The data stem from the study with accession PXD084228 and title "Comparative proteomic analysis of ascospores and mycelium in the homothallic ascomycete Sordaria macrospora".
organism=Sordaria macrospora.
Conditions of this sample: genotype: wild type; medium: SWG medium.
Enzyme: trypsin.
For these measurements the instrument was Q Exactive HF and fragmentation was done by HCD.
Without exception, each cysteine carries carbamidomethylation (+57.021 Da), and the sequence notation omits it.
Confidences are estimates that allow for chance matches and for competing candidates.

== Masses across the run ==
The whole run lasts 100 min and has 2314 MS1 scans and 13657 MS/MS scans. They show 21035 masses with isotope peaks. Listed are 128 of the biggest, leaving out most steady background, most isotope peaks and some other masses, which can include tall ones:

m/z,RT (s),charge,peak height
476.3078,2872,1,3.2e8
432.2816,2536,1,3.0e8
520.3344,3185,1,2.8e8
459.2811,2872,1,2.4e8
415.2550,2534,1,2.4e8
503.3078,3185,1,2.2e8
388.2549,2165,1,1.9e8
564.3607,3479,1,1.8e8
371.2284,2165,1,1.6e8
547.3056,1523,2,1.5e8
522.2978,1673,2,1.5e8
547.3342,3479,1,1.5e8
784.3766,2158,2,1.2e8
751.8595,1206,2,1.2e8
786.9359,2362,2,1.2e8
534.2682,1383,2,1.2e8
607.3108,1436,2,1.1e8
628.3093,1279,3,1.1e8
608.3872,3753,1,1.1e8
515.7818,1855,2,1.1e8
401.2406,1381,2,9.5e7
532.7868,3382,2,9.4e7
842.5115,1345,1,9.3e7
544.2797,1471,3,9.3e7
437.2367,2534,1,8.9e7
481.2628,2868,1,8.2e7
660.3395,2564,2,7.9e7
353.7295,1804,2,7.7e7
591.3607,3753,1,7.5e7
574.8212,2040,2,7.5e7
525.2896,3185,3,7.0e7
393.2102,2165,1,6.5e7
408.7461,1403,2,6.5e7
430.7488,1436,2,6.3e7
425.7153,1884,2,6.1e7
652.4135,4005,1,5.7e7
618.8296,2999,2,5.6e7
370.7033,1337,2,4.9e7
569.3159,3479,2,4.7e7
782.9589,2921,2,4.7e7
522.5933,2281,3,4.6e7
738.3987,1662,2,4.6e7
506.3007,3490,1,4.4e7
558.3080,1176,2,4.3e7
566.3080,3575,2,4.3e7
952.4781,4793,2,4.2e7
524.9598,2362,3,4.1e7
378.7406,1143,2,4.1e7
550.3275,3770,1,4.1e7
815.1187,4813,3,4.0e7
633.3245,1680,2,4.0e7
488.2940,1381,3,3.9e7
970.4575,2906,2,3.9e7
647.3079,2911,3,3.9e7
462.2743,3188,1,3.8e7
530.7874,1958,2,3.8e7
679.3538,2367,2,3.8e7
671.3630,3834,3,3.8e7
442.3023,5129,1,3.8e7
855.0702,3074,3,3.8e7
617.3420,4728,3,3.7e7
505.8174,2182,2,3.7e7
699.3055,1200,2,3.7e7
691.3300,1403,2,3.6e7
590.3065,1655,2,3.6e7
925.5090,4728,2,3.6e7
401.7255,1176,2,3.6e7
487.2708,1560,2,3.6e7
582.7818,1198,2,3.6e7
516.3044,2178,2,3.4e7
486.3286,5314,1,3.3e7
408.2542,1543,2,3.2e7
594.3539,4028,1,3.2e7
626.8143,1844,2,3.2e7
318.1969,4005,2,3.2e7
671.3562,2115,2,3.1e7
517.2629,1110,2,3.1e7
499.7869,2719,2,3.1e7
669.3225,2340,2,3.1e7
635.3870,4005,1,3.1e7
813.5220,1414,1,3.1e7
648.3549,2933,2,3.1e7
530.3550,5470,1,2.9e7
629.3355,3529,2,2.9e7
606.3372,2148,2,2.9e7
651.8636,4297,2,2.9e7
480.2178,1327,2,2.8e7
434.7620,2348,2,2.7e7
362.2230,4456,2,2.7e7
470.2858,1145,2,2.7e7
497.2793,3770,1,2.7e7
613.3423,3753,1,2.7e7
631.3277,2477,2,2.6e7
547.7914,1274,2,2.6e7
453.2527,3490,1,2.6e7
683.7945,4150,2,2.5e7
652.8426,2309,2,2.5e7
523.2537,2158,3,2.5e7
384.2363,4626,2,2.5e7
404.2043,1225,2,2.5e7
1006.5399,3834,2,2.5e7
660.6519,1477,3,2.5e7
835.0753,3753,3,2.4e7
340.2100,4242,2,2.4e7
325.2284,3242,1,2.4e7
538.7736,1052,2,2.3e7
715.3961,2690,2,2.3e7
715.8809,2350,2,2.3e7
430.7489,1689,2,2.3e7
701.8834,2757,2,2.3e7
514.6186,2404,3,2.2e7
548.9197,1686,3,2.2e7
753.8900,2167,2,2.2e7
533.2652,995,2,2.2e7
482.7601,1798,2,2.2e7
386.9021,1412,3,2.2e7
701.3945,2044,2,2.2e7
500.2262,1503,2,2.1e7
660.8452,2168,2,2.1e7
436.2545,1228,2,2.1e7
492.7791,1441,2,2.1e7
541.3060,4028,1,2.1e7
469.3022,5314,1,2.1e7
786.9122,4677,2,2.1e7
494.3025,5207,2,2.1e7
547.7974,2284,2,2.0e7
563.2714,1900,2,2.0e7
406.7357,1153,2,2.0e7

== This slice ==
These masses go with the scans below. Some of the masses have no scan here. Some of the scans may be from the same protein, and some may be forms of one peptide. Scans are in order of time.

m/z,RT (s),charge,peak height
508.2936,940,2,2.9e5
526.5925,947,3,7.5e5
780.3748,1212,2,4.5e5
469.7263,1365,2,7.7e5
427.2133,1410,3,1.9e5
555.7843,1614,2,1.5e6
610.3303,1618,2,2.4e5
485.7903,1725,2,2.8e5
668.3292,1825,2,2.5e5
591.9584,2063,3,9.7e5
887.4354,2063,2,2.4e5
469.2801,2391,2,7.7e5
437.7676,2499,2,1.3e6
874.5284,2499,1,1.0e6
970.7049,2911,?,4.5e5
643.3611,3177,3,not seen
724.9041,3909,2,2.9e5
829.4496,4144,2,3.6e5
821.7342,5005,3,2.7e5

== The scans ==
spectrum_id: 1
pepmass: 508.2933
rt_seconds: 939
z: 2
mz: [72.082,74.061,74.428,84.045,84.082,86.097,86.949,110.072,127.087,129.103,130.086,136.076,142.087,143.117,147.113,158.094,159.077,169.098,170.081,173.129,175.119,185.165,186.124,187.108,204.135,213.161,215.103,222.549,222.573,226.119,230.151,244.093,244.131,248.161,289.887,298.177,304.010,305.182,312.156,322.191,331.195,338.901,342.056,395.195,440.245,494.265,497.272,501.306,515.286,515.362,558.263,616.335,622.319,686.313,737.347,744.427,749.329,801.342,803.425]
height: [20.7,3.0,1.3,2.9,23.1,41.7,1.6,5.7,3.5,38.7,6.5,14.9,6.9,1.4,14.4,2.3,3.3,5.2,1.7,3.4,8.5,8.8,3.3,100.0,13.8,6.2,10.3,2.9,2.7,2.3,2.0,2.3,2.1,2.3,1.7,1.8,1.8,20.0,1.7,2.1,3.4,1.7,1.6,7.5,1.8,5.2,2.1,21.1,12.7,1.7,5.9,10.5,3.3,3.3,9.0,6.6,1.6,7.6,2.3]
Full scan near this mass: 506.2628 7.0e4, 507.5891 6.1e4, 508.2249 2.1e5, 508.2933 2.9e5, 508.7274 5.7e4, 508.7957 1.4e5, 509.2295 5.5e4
Peptide call: TGIKDPVTGK [high, 99%]
Fragment annotation:
72.082 → immonium V
74.061 → a1
84.082 → immonium K-17
86.097 → immonium L/I
129.103 → y1-18
130.086 → y1-17
147.113 → y1
159.077 → b2
186.124 → y2-18
187.108 → y2-17
204.135 → y2
244.131 → KD internal
298.177 → PVT internal
305.182 → y3
312.156 → DPV internal
497.272 → b5-18
501.306 → y5
515.286 → b5
616.335 → y6
744.427 → y7

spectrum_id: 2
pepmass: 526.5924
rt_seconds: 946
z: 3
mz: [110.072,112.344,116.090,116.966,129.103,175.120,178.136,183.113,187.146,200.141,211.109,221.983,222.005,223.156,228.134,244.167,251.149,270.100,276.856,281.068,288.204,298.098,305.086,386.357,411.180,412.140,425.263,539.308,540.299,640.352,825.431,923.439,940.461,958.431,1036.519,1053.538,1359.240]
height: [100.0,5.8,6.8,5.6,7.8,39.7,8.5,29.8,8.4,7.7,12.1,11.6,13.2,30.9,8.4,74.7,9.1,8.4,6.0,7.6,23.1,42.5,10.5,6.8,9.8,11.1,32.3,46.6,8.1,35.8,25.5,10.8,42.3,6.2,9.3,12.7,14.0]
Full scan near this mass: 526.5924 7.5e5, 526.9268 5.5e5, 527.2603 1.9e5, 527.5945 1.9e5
Peptide call: LNCHIDGQTNHLR [high, 99%]
Fragment annotation:
110.072 → immonium H
175.120 → y1
200.141 → a2
211.109 → b2-17
223.156 → HI-28 internal
228.134 → b2
251.149 → HI internal
270.100 → CH-28 internal
288.204 → y2
298.098 → CH internal
411.180 → CHI internal
412.140 → NCH internal
425.263 → y3
539.308 → y4
640.352 → y5
825.431 → y7
923.439 → y8-17
940.461 → y8
1036.519 → y9-17
1053.538 → y9

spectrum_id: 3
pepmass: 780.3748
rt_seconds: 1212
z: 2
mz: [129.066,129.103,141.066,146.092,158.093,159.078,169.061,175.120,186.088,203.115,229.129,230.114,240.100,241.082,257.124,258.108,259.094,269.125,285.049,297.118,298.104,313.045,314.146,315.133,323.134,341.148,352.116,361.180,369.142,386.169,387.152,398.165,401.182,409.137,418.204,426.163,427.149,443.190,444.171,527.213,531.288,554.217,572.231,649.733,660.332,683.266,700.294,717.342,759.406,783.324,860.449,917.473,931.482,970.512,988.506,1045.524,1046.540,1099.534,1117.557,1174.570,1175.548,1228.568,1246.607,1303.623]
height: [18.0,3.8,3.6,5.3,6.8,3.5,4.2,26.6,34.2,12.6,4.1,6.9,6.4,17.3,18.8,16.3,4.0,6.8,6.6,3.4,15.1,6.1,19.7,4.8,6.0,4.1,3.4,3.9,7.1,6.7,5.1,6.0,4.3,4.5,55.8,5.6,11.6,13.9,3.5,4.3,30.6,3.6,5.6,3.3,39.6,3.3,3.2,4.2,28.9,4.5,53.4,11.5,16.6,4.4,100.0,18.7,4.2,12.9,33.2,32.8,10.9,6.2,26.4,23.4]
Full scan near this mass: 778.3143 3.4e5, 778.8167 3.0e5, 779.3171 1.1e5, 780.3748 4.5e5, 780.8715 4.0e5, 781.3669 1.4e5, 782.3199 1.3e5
Peptide call: QQGEPSAASACNLAR [fairly high, 90%]
Fragment annotation:
158.093 → y1-17
175.120 → y1
229.129 → a2
230.114 → SAA internal
240.100 → b2-17
257.124 → b2
297.118 → b3-17
314.146 → b3
315.133 → QGE internal
426.163 → b4-17
443.190 → b4
1099.534 → y11-18
1117.557 → y11
1228.568 → y12-18
1246.607 → y12
1303.623 → y13

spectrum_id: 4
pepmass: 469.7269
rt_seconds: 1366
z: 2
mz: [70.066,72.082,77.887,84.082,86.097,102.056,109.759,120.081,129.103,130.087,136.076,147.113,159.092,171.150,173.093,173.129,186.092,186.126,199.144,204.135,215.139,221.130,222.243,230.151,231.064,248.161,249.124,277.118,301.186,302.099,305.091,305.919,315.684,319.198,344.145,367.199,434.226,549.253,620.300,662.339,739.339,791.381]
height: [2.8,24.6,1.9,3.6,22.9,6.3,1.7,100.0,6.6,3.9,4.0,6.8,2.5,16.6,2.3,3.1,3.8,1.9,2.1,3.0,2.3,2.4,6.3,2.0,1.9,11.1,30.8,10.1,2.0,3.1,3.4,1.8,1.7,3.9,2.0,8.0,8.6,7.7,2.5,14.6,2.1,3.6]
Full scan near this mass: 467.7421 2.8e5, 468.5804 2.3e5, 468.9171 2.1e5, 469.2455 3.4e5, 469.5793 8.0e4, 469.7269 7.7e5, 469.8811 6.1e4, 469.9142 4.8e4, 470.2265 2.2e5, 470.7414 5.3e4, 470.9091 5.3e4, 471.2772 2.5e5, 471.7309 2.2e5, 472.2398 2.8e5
Peptide call: FEIDDATK [high, 99%]
Fragment annotation:
84.082 → immonium K-17
86.097 → immonium L/I
102.056 → immonium E
120.081 → immonium F
129.103 → y1-18
130.087 → y1-17
147.113 → y1
173.093 → AT internal
230.151 → y2-18
231.064 → DD internal
248.161 → y2
249.124 → a2
277.118 → b2
301.186 → y3-18
302.099 → DDA internal
319.198 → y3
344.145 → IDD internal
434.226 → y4
549.253 → y5
662.339 → y6
791.381 → y7

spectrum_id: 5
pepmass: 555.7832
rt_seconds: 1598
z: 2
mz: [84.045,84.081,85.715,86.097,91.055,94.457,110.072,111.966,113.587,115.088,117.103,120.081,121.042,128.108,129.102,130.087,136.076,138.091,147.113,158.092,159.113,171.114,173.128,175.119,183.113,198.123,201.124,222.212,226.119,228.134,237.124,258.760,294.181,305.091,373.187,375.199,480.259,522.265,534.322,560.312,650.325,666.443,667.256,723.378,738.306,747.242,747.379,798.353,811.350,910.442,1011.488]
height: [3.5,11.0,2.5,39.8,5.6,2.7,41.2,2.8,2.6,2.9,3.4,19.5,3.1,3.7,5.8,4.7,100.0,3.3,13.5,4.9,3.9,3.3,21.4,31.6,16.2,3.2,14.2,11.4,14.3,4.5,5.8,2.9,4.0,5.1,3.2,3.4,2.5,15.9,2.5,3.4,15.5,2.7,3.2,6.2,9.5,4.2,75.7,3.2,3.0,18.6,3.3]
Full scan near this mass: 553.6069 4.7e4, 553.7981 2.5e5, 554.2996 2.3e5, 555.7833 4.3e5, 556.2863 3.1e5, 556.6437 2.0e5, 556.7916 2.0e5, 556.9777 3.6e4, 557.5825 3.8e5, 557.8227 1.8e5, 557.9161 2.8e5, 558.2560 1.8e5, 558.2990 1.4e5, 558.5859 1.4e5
Peptide call: VTYPQFAER [high, 99%]
Fragment annotation:
84.045 → immonium E-18
120.081 → immonium F
136.076 → immonium Y
158.092 → y1-17
173.128 → a2
175.119 → y1
183.113 → b2-18
198.123 → PQ-28 internal
201.124 → b2
226.119 → PQ internal
373.187 → PQF internal
375.199 → y3
522.265 → y4
650.325 → y5
747.379 → y6
910.442 → y7
1011.488 → y8

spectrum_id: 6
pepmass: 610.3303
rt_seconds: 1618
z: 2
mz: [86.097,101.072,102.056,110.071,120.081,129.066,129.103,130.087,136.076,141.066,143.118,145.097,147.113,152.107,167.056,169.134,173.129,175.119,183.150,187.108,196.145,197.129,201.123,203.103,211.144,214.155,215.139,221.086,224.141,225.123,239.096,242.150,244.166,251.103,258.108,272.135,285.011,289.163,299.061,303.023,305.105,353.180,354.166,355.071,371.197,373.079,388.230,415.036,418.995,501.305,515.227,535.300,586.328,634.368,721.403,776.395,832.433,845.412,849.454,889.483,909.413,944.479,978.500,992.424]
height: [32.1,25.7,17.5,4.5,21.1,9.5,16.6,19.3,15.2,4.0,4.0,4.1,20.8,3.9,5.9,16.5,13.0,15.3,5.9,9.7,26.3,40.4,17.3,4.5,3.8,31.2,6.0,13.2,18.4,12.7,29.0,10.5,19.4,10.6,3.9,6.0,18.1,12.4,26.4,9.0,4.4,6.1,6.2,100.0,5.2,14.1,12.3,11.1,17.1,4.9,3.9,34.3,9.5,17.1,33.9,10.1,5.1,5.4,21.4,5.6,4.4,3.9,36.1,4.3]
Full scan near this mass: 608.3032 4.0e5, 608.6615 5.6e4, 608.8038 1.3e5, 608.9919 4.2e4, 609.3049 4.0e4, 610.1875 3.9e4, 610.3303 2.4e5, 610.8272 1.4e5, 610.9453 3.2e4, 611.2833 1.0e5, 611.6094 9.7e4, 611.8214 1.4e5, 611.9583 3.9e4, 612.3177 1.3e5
Peptide call: QLEQSVFVNR [high, 99%]
Fragment annotation:
86.097 → immonium L/I
101.072 → a1
102.056 → immonium E
120.081 → immonium F
175.119 → y1
214.155 → a2
224.141 → b2-18
225.123 → b2-17
242.150 → b2
272.135 → y2-17
289.163 → y2
353.180 → b3-18
354.166 → b3-17
371.197 → b3
388.230 → y3
535.300 → y4
634.368 → y5
721.403 → y6
849.454 → y7
978.500 → y8

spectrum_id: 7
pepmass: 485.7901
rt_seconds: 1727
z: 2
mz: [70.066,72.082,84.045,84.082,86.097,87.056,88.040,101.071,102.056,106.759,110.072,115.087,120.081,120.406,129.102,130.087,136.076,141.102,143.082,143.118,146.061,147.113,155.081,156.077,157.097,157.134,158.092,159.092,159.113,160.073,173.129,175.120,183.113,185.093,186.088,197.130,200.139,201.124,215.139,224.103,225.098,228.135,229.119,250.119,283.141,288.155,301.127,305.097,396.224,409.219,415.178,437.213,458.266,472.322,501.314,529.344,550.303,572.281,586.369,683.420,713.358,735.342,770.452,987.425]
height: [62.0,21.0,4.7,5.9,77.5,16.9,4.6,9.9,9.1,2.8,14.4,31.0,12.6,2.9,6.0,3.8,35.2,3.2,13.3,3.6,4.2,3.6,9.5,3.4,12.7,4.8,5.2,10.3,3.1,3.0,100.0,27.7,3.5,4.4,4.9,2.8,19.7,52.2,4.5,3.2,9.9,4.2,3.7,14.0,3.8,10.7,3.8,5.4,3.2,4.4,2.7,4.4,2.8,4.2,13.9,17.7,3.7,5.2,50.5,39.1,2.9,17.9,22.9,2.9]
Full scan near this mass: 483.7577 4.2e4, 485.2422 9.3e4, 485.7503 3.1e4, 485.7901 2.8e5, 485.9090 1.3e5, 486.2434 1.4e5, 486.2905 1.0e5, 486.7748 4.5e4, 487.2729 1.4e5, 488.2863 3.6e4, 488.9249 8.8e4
Peptide call: SLSPGGALLR [high, 99%]
Fragment annotation:
70.066 → immonium P
86.097 → immonium L/I
155.081 → PG internal
157.097 → SP-28 internal
158.092 → y1-17
173.129 → a2
175.120 → y1
183.113 → b2-18
185.093 → SP internal
186.088 → GGA internal
201.124 → b2
283.141 → PGGA internal
288.155 → b3
396.224 → PGGAL internal
472.322 → y4
529.344 → y5
586.369 → y6
683.420 → y7
770.452 → y8

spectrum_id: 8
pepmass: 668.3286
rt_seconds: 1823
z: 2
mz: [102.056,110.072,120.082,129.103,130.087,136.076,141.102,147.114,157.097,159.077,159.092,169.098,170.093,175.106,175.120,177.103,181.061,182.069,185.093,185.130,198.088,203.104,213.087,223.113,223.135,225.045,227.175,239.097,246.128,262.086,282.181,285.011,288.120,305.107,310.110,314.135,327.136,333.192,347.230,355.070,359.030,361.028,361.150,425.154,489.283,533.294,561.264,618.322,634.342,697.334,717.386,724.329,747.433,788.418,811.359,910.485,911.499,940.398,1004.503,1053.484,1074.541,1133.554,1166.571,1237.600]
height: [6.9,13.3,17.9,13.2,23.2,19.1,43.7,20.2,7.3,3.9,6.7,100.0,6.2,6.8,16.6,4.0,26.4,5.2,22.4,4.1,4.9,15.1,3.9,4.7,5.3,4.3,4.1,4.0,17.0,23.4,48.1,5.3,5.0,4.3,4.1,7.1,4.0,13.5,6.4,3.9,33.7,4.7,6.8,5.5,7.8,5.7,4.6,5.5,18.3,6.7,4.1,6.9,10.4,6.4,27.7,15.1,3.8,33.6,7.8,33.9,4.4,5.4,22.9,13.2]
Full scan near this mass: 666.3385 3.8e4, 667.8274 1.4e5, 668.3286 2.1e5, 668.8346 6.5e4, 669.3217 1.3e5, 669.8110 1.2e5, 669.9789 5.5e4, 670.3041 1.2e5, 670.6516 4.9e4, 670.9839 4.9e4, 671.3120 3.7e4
Peptide call: TTESEAVEGVWK [high, 99%]
Fragment annotation:
102.056 → immonium E
129.103 → y1-18
130.087 → y1-17
147.114 → y1
159.092 → immonium W
175.106 → a2
185.093 → b2-18
203.104 → b2
314.135 → b3-18
333.192 → y2
489.283 → y4
618.322 → y5
717.386 → y6
788.418 → y7
1004.503 → y9
1133.554 → y10

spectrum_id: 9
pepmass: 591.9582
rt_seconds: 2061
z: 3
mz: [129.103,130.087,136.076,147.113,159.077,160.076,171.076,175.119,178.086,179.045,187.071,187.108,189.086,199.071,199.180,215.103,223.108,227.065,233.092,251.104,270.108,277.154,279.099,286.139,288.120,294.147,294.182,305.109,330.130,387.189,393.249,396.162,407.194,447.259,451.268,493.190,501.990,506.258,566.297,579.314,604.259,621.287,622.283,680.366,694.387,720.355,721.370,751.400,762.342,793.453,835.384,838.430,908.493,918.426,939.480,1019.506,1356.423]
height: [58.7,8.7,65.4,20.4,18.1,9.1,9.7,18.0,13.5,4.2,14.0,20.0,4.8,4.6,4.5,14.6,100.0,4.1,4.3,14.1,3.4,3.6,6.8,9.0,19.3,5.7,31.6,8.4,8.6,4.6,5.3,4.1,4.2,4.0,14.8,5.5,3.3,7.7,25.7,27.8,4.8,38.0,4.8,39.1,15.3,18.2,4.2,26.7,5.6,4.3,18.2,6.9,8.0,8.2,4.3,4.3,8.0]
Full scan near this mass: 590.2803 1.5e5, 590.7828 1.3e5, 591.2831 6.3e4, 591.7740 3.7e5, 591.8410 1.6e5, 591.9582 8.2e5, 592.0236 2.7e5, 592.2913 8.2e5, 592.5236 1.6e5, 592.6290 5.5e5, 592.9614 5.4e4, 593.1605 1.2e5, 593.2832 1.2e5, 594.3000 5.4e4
Peptide call: KYDVDVDTSATGEVFK [high, 99%]
Fragment annotation:
129.103 → y1-18
130.087 → y1-17
136.076 → immonium Y
147.113 → y1
159.077 → SA internal
171.076 → TS-18 internal
187.071 → GE internal
187.108 → DV-28 internal
189.086 → TS internal
215.103 → DV internal
251.104 → YD-28 internal
270.108 → TGE-18 internal
277.154 → y2-17
279.099 → YD internal
286.139 → GEV internal
288.120 → TGE internal
294.182 → y2
330.130 → DVD internal
387.189 → TGEV internal
393.249 → y3
407.194 → b3
493.190 → YDVD internal
506.258 → b4
579.314 → y5
604.259 → b5-17
621.287 → b5
680.366 → y6
720.355 → b6
751.400 → y7
835.384 → b7
838.430 → y8
918.426 → b8-18
939.480 → y9

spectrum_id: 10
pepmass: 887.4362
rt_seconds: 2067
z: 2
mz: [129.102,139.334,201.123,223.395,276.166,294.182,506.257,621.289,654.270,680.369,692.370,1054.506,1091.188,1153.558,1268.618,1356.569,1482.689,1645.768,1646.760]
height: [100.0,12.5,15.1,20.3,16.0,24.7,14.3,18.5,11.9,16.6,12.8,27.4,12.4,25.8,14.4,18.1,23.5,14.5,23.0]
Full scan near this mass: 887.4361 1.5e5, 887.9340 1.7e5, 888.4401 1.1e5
Same neutral mass as scan 9, at another charge and at about the same time. Recurring here: scan 9's b4, b5, y2 and y6.
Peptide call: KYDVDVDTSATGEVFK [fairly high, 90%]
Fragment annotation:
129.102 → y1-18
294.182 → y2
506.257 → b4
621.289 → b5
680.369 → y6
1054.506 → y10
1153.558 → y11
1268.618 → y12
1482.689 → y14
1645.768 → y15
1646.760 → y15 iso1

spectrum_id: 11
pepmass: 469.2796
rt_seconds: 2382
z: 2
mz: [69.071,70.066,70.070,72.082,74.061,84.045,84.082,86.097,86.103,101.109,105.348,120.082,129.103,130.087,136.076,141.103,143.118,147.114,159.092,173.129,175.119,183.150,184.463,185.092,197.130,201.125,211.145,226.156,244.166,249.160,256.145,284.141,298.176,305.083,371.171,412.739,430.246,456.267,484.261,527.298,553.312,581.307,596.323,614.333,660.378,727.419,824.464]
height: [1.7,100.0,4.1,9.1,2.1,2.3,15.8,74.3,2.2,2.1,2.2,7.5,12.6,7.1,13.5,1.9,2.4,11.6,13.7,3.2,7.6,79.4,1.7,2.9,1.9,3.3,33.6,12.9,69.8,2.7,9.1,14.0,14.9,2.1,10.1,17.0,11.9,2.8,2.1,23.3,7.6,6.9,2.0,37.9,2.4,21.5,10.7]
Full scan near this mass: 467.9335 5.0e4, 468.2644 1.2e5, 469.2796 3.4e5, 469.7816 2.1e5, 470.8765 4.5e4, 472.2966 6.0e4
Peptide call: LPISPWPK [fairly high, 95%]; else IPLSPWPK [very low, 5%]
I/L variants: identical fragment masses.
Fragment annotation under the best match:
70.066 → immonium P
84.082 → immonium K-17
86.097 → immonium L/I
101.109 → immonium K
129.103 → y1-18
130.087 → y1-17
147.114 → y1
159.092 → immonium W
173.129 → IS-28 internal
183.150 → a2
185.092 → SP internal
201.125 → IS internal
211.145 → b2
226.156 → y2-18
244.166 → y2
256.145 → PW-28 internal
284.141 → PW internal
298.176 → PIS internal
371.171 → SPW internal
412.739 → y7^2+
430.246 → y3
484.261 → ISPW internal
527.298 → y4
581.307 → PISPW internal
596.323 → y5-18
614.333 → y5
727.419 → y6
824.464 → y7

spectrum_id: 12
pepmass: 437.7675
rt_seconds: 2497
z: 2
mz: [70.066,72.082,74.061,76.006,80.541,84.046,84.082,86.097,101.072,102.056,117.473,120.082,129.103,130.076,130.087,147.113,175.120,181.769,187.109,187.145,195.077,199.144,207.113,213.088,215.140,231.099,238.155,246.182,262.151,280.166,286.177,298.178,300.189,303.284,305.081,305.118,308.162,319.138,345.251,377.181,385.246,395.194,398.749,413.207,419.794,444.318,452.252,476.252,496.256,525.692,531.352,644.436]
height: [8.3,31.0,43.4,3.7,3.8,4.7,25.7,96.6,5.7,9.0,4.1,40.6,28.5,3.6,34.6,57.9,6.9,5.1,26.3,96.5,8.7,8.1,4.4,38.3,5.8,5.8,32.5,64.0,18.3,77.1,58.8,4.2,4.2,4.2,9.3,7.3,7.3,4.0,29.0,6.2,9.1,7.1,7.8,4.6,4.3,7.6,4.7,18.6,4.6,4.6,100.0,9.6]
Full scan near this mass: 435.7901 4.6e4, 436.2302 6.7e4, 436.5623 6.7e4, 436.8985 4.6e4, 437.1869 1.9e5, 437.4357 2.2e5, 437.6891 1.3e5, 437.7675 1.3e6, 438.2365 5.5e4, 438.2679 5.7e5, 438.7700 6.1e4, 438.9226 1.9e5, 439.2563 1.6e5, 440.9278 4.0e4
Peptide call: [Acetyl]-STISVVVK [high, 99%]
Fragment annotation:
72.082 → immonium V
74.061 → immonium T
84.082 → immonium K-17
86.097 → immonium L/I
102.056 → a1
129.103 → y1-18
130.087 → y1-17
147.113 → y1
187.109 → SV internal
187.145 → TI-28 internal
199.144 → VV internal
213.088 → b2-18
215.140 → TI internal
231.099 → b2
246.182 → y2
286.177 → SVV internal
345.251 → y3
385.246 → SVVV internal
413.207 → b4-18
444.318 → y4
531.352 → y5
644.436 → y6

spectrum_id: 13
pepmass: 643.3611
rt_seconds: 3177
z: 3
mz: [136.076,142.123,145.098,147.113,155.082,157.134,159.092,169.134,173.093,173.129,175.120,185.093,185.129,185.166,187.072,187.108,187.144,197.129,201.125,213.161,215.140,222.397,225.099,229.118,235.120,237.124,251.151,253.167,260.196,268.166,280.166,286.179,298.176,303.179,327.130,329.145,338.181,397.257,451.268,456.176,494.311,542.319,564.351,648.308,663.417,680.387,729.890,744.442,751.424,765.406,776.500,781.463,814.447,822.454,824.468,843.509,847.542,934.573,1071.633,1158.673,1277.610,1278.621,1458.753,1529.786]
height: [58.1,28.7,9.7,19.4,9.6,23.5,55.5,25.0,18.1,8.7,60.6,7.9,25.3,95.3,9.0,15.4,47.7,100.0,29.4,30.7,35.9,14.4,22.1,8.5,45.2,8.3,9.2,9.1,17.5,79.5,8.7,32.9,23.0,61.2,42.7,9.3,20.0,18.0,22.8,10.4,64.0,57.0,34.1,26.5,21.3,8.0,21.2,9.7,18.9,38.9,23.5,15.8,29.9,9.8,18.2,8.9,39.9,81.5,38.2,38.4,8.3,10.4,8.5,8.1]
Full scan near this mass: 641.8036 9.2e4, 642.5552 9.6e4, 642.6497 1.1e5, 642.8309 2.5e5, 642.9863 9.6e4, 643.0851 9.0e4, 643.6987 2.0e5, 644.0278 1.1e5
Peptide call: ITALAGGGESHSALVLLYR [high, 99%]
Fragment annotation:
136.076 → immonium Y
145.098 → TA-28 internal
155.082 → TA-18 internal
157.134 → AL-28 internal
173.093 → TA internal
175.120 → y1
185.129 → AL internal
185.166 → LV-28 internal
187.072 → GE internal
187.144 → a2
197.129 → b2-18
213.161 → LV internal
215.140 → b2
225.099 → SH internal
268.166 → b3-18
286.179 → b3
338.181 → y2
451.268 → y3
564.351 → y4
663.417 → y5
729.890 → y14^2+
765.406 → y15^2+
776.500 → y6
847.542 → y7
934.573 → y8
1071.633 → y9
1158.673 → y10
1458.753 → y14
1529.786 → y15

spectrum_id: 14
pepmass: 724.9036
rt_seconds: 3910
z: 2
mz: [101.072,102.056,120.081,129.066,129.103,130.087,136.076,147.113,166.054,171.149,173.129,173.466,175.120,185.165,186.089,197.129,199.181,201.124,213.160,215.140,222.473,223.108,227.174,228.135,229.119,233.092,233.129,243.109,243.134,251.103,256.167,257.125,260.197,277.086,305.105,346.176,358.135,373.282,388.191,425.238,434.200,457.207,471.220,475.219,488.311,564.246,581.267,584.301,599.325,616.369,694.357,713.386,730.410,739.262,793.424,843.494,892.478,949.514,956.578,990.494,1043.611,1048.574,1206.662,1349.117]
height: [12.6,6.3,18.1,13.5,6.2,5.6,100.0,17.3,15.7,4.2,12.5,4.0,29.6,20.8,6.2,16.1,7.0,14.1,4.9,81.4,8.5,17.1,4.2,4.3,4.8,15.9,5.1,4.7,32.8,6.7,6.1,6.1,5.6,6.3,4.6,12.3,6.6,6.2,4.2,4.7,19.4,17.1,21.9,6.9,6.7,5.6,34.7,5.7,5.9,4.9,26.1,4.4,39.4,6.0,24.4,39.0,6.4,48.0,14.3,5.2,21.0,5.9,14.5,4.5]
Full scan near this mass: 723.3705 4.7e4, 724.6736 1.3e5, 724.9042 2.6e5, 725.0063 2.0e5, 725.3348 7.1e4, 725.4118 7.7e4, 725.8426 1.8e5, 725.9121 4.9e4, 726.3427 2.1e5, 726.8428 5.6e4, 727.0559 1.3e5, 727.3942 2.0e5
Peptide call: ELYSLINQDLLK [high, 99%]
Fragment annotation:
101.072 → immonium Q
102.056 → a1
129.103 → y1-18
130.087 → y1-17
136.076 → immonium Y
147.113 → y1
173.129 → SL-28 internal
199.181 → LI-28 internal
201.124 → SL internal
215.140 → a2
223.108 → YS-28 internal
227.174 → LI internal
228.135 → IN internal
229.119 → DL internal
233.092 → YS-18 internal
243.109 → NQ internal
243.134 → b2
251.103 → YS internal
260.197 → y2
358.135 → NQD internal
373.282 → y3
388.191 → b3-18
471.220 → INQD internal
475.219 → b4-18
488.311 → y4
616.369 → y5
713.386 → y6-17
730.410 → y6
843.494 → y7
956.578 → y8
1043.611 → y9

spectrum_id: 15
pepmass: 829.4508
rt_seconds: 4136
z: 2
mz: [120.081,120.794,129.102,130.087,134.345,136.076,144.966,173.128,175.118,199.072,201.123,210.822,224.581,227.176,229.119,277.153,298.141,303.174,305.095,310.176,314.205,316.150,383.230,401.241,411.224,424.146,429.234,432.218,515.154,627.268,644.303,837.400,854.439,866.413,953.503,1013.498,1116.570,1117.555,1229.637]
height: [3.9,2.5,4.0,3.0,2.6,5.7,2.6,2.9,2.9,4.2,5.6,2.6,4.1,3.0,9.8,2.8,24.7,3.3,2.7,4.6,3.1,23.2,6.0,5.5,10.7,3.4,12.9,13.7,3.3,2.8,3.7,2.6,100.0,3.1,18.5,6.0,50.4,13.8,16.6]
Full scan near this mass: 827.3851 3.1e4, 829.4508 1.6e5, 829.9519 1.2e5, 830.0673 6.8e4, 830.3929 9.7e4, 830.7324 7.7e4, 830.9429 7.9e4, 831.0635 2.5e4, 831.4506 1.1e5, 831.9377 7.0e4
Peptide call: LDSLIYVPLPDEAGR [high, 99%]
Fragment annotation:
136.076 → immonium Y
175.118 → y1
201.123 → a2
227.176 → LI internal
229.119 → b2
277.153 → IY internal
298.141 → b3-18
303.174 → y3
314.205 → SLI internal
316.150 → b3
401.241 → a4
411.224 → b4-18
429.234 → b4
432.218 → y4
627.268 → y6-17
644.303 → y6
837.400 → y8-17
854.439 → y8
953.503 → y9
1116.570 → y10
1229.637 → y11

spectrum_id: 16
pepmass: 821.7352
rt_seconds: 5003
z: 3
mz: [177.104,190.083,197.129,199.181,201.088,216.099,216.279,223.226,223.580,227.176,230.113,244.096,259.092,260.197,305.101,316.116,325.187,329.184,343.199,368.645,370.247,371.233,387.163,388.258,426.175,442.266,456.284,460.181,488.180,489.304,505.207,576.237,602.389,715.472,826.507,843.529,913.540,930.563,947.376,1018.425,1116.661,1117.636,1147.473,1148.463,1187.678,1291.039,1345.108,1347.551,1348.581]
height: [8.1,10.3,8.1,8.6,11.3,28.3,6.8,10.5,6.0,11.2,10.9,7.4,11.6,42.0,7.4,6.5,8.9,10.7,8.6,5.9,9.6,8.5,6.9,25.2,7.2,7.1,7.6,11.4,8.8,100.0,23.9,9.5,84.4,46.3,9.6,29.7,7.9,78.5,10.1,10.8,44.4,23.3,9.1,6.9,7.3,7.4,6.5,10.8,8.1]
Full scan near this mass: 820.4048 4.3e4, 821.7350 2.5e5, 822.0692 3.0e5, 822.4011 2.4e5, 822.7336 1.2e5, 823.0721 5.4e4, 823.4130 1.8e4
Peptide call: DGQGFAQQDAEEAWSQILTQLK [high, 99%]
Fragment annotation:
199.181 → IL-28 internal
201.088 → AE internal
216.099 → SQ internal
227.176 → IL internal
230.113 → TQ internal
259.092 → EE internal
260.197 → y2
316.116 → DAE internal
325.187 → LTQ-18 internal
329.184 → SQI internal
343.199 → LTQ internal
370.247 → y3-18
371.233 → y3-17
388.258 → y3
442.266 → SQIL internal
456.284 → QILT internal
488.180 → b5-17
489.304 → y4
505.207 → b5
576.237 → b6
602.389 → y5
715.472 → y6
826.507 → y7-17
843.529 → y7
913.540 → y8-17
930.563 → y8
947.376 → b9
1018.425 → b10
1116.661 → y9
1147.473 → b11
1187.678 → y10
1347.551 → b13

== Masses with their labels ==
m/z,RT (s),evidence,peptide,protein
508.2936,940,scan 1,TGIKDPVTGK,Ubiquitin carboxyl-terminal hydrolase (A0A8S8ZPZ3)
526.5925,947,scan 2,LNCHIDGQTNHLR,Ubiquitin carboxyl-terminal hydrolase (A0A8S8ZPZ3)
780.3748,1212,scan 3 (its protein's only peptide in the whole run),QQGEPSAASACNLAR,Uncharacterized protein (A0A8S8ZVR5) (rests on one peptide)
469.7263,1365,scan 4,FEIDDATK,Methyltransferase (A0A8S8ZY20)
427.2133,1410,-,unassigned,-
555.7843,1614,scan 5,VTYPQFAER,Ubiquitin carboxyl-terminal hydrolase (A0A8S8ZPZ3)
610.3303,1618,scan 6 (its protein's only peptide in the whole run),QLEQSVFVNR,PPM-type phosphatase domain-containing protein (A0A8S8ZTJ4) (rests on one peptide)
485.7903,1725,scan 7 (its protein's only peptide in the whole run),SLSPGGALLR,Mitochondrial ribosomal protein MRP51 (A0A8S8ZP16) (rests on one peptide)
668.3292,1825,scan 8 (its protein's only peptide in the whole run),TTESEAVEGVWK,Ribosomal RNA-processing protein 42 (A0A8S8ZGL0) (rests on one peptide)
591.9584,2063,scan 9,KYDVDVDTSATGEVFK,Ubiquitin carboxyl-terminal hydrolase (A0A8S8ZPZ3)
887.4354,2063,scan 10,KYDVDVDTSATGEVFK,Ubiquitin carboxyl-terminal hydrolase (A0A8S8ZPZ3)
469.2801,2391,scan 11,LPISPWPK,Methyltransferase (A0A8S8ZY20)
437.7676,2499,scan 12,[Acetyl]-STISVVVK,Ubiquitin carboxyl-terminal hydrolase (A0A8S8ZPZ3)
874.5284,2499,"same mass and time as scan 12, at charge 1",[Acetyl]-STISVVVK,Ubiquitin carboxyl-terminal hydrolase (A0A8S8ZPZ3)
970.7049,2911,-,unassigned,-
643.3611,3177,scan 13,ITALAGGGESHSALVLLYR,Ubiquitin carboxyl-terminal hydrolase (A0A8S8ZPZ3)
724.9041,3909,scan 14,ELYSLINQDLLK,Ubiquitin carboxyl-terminal hydrolase (A0A8S8ZPZ3)
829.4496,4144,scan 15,LDSLIYVPLPDEAGR,CDC48 protein (A0A8S8ZNS3)
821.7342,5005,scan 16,DGQGFAQQDAEEAWSQILTQLK,Ubiquitin carboxyl-terminal hydrolase (A0A8S8ZPZ3)

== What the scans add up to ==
- Scans 1, 2, 5, 9, 10, 12, 13, 14 and 16: 8 peptides of Ubiquitin carboxyl-terminal hydrolase (SMACR_06800, A0A8S8ZPZ3). These scans cover residues 2-9, 14-29, 178-186, 189-210, 263-275, 441-452, 487-496 and 520-538 of its 549 residues.
- Scans 4 and 11: 2 peptides of Methyltransferase (SMACR_05314, A0A8S8ZY20). These scans cover residues 196-203 and 311-318 of its 387 residues.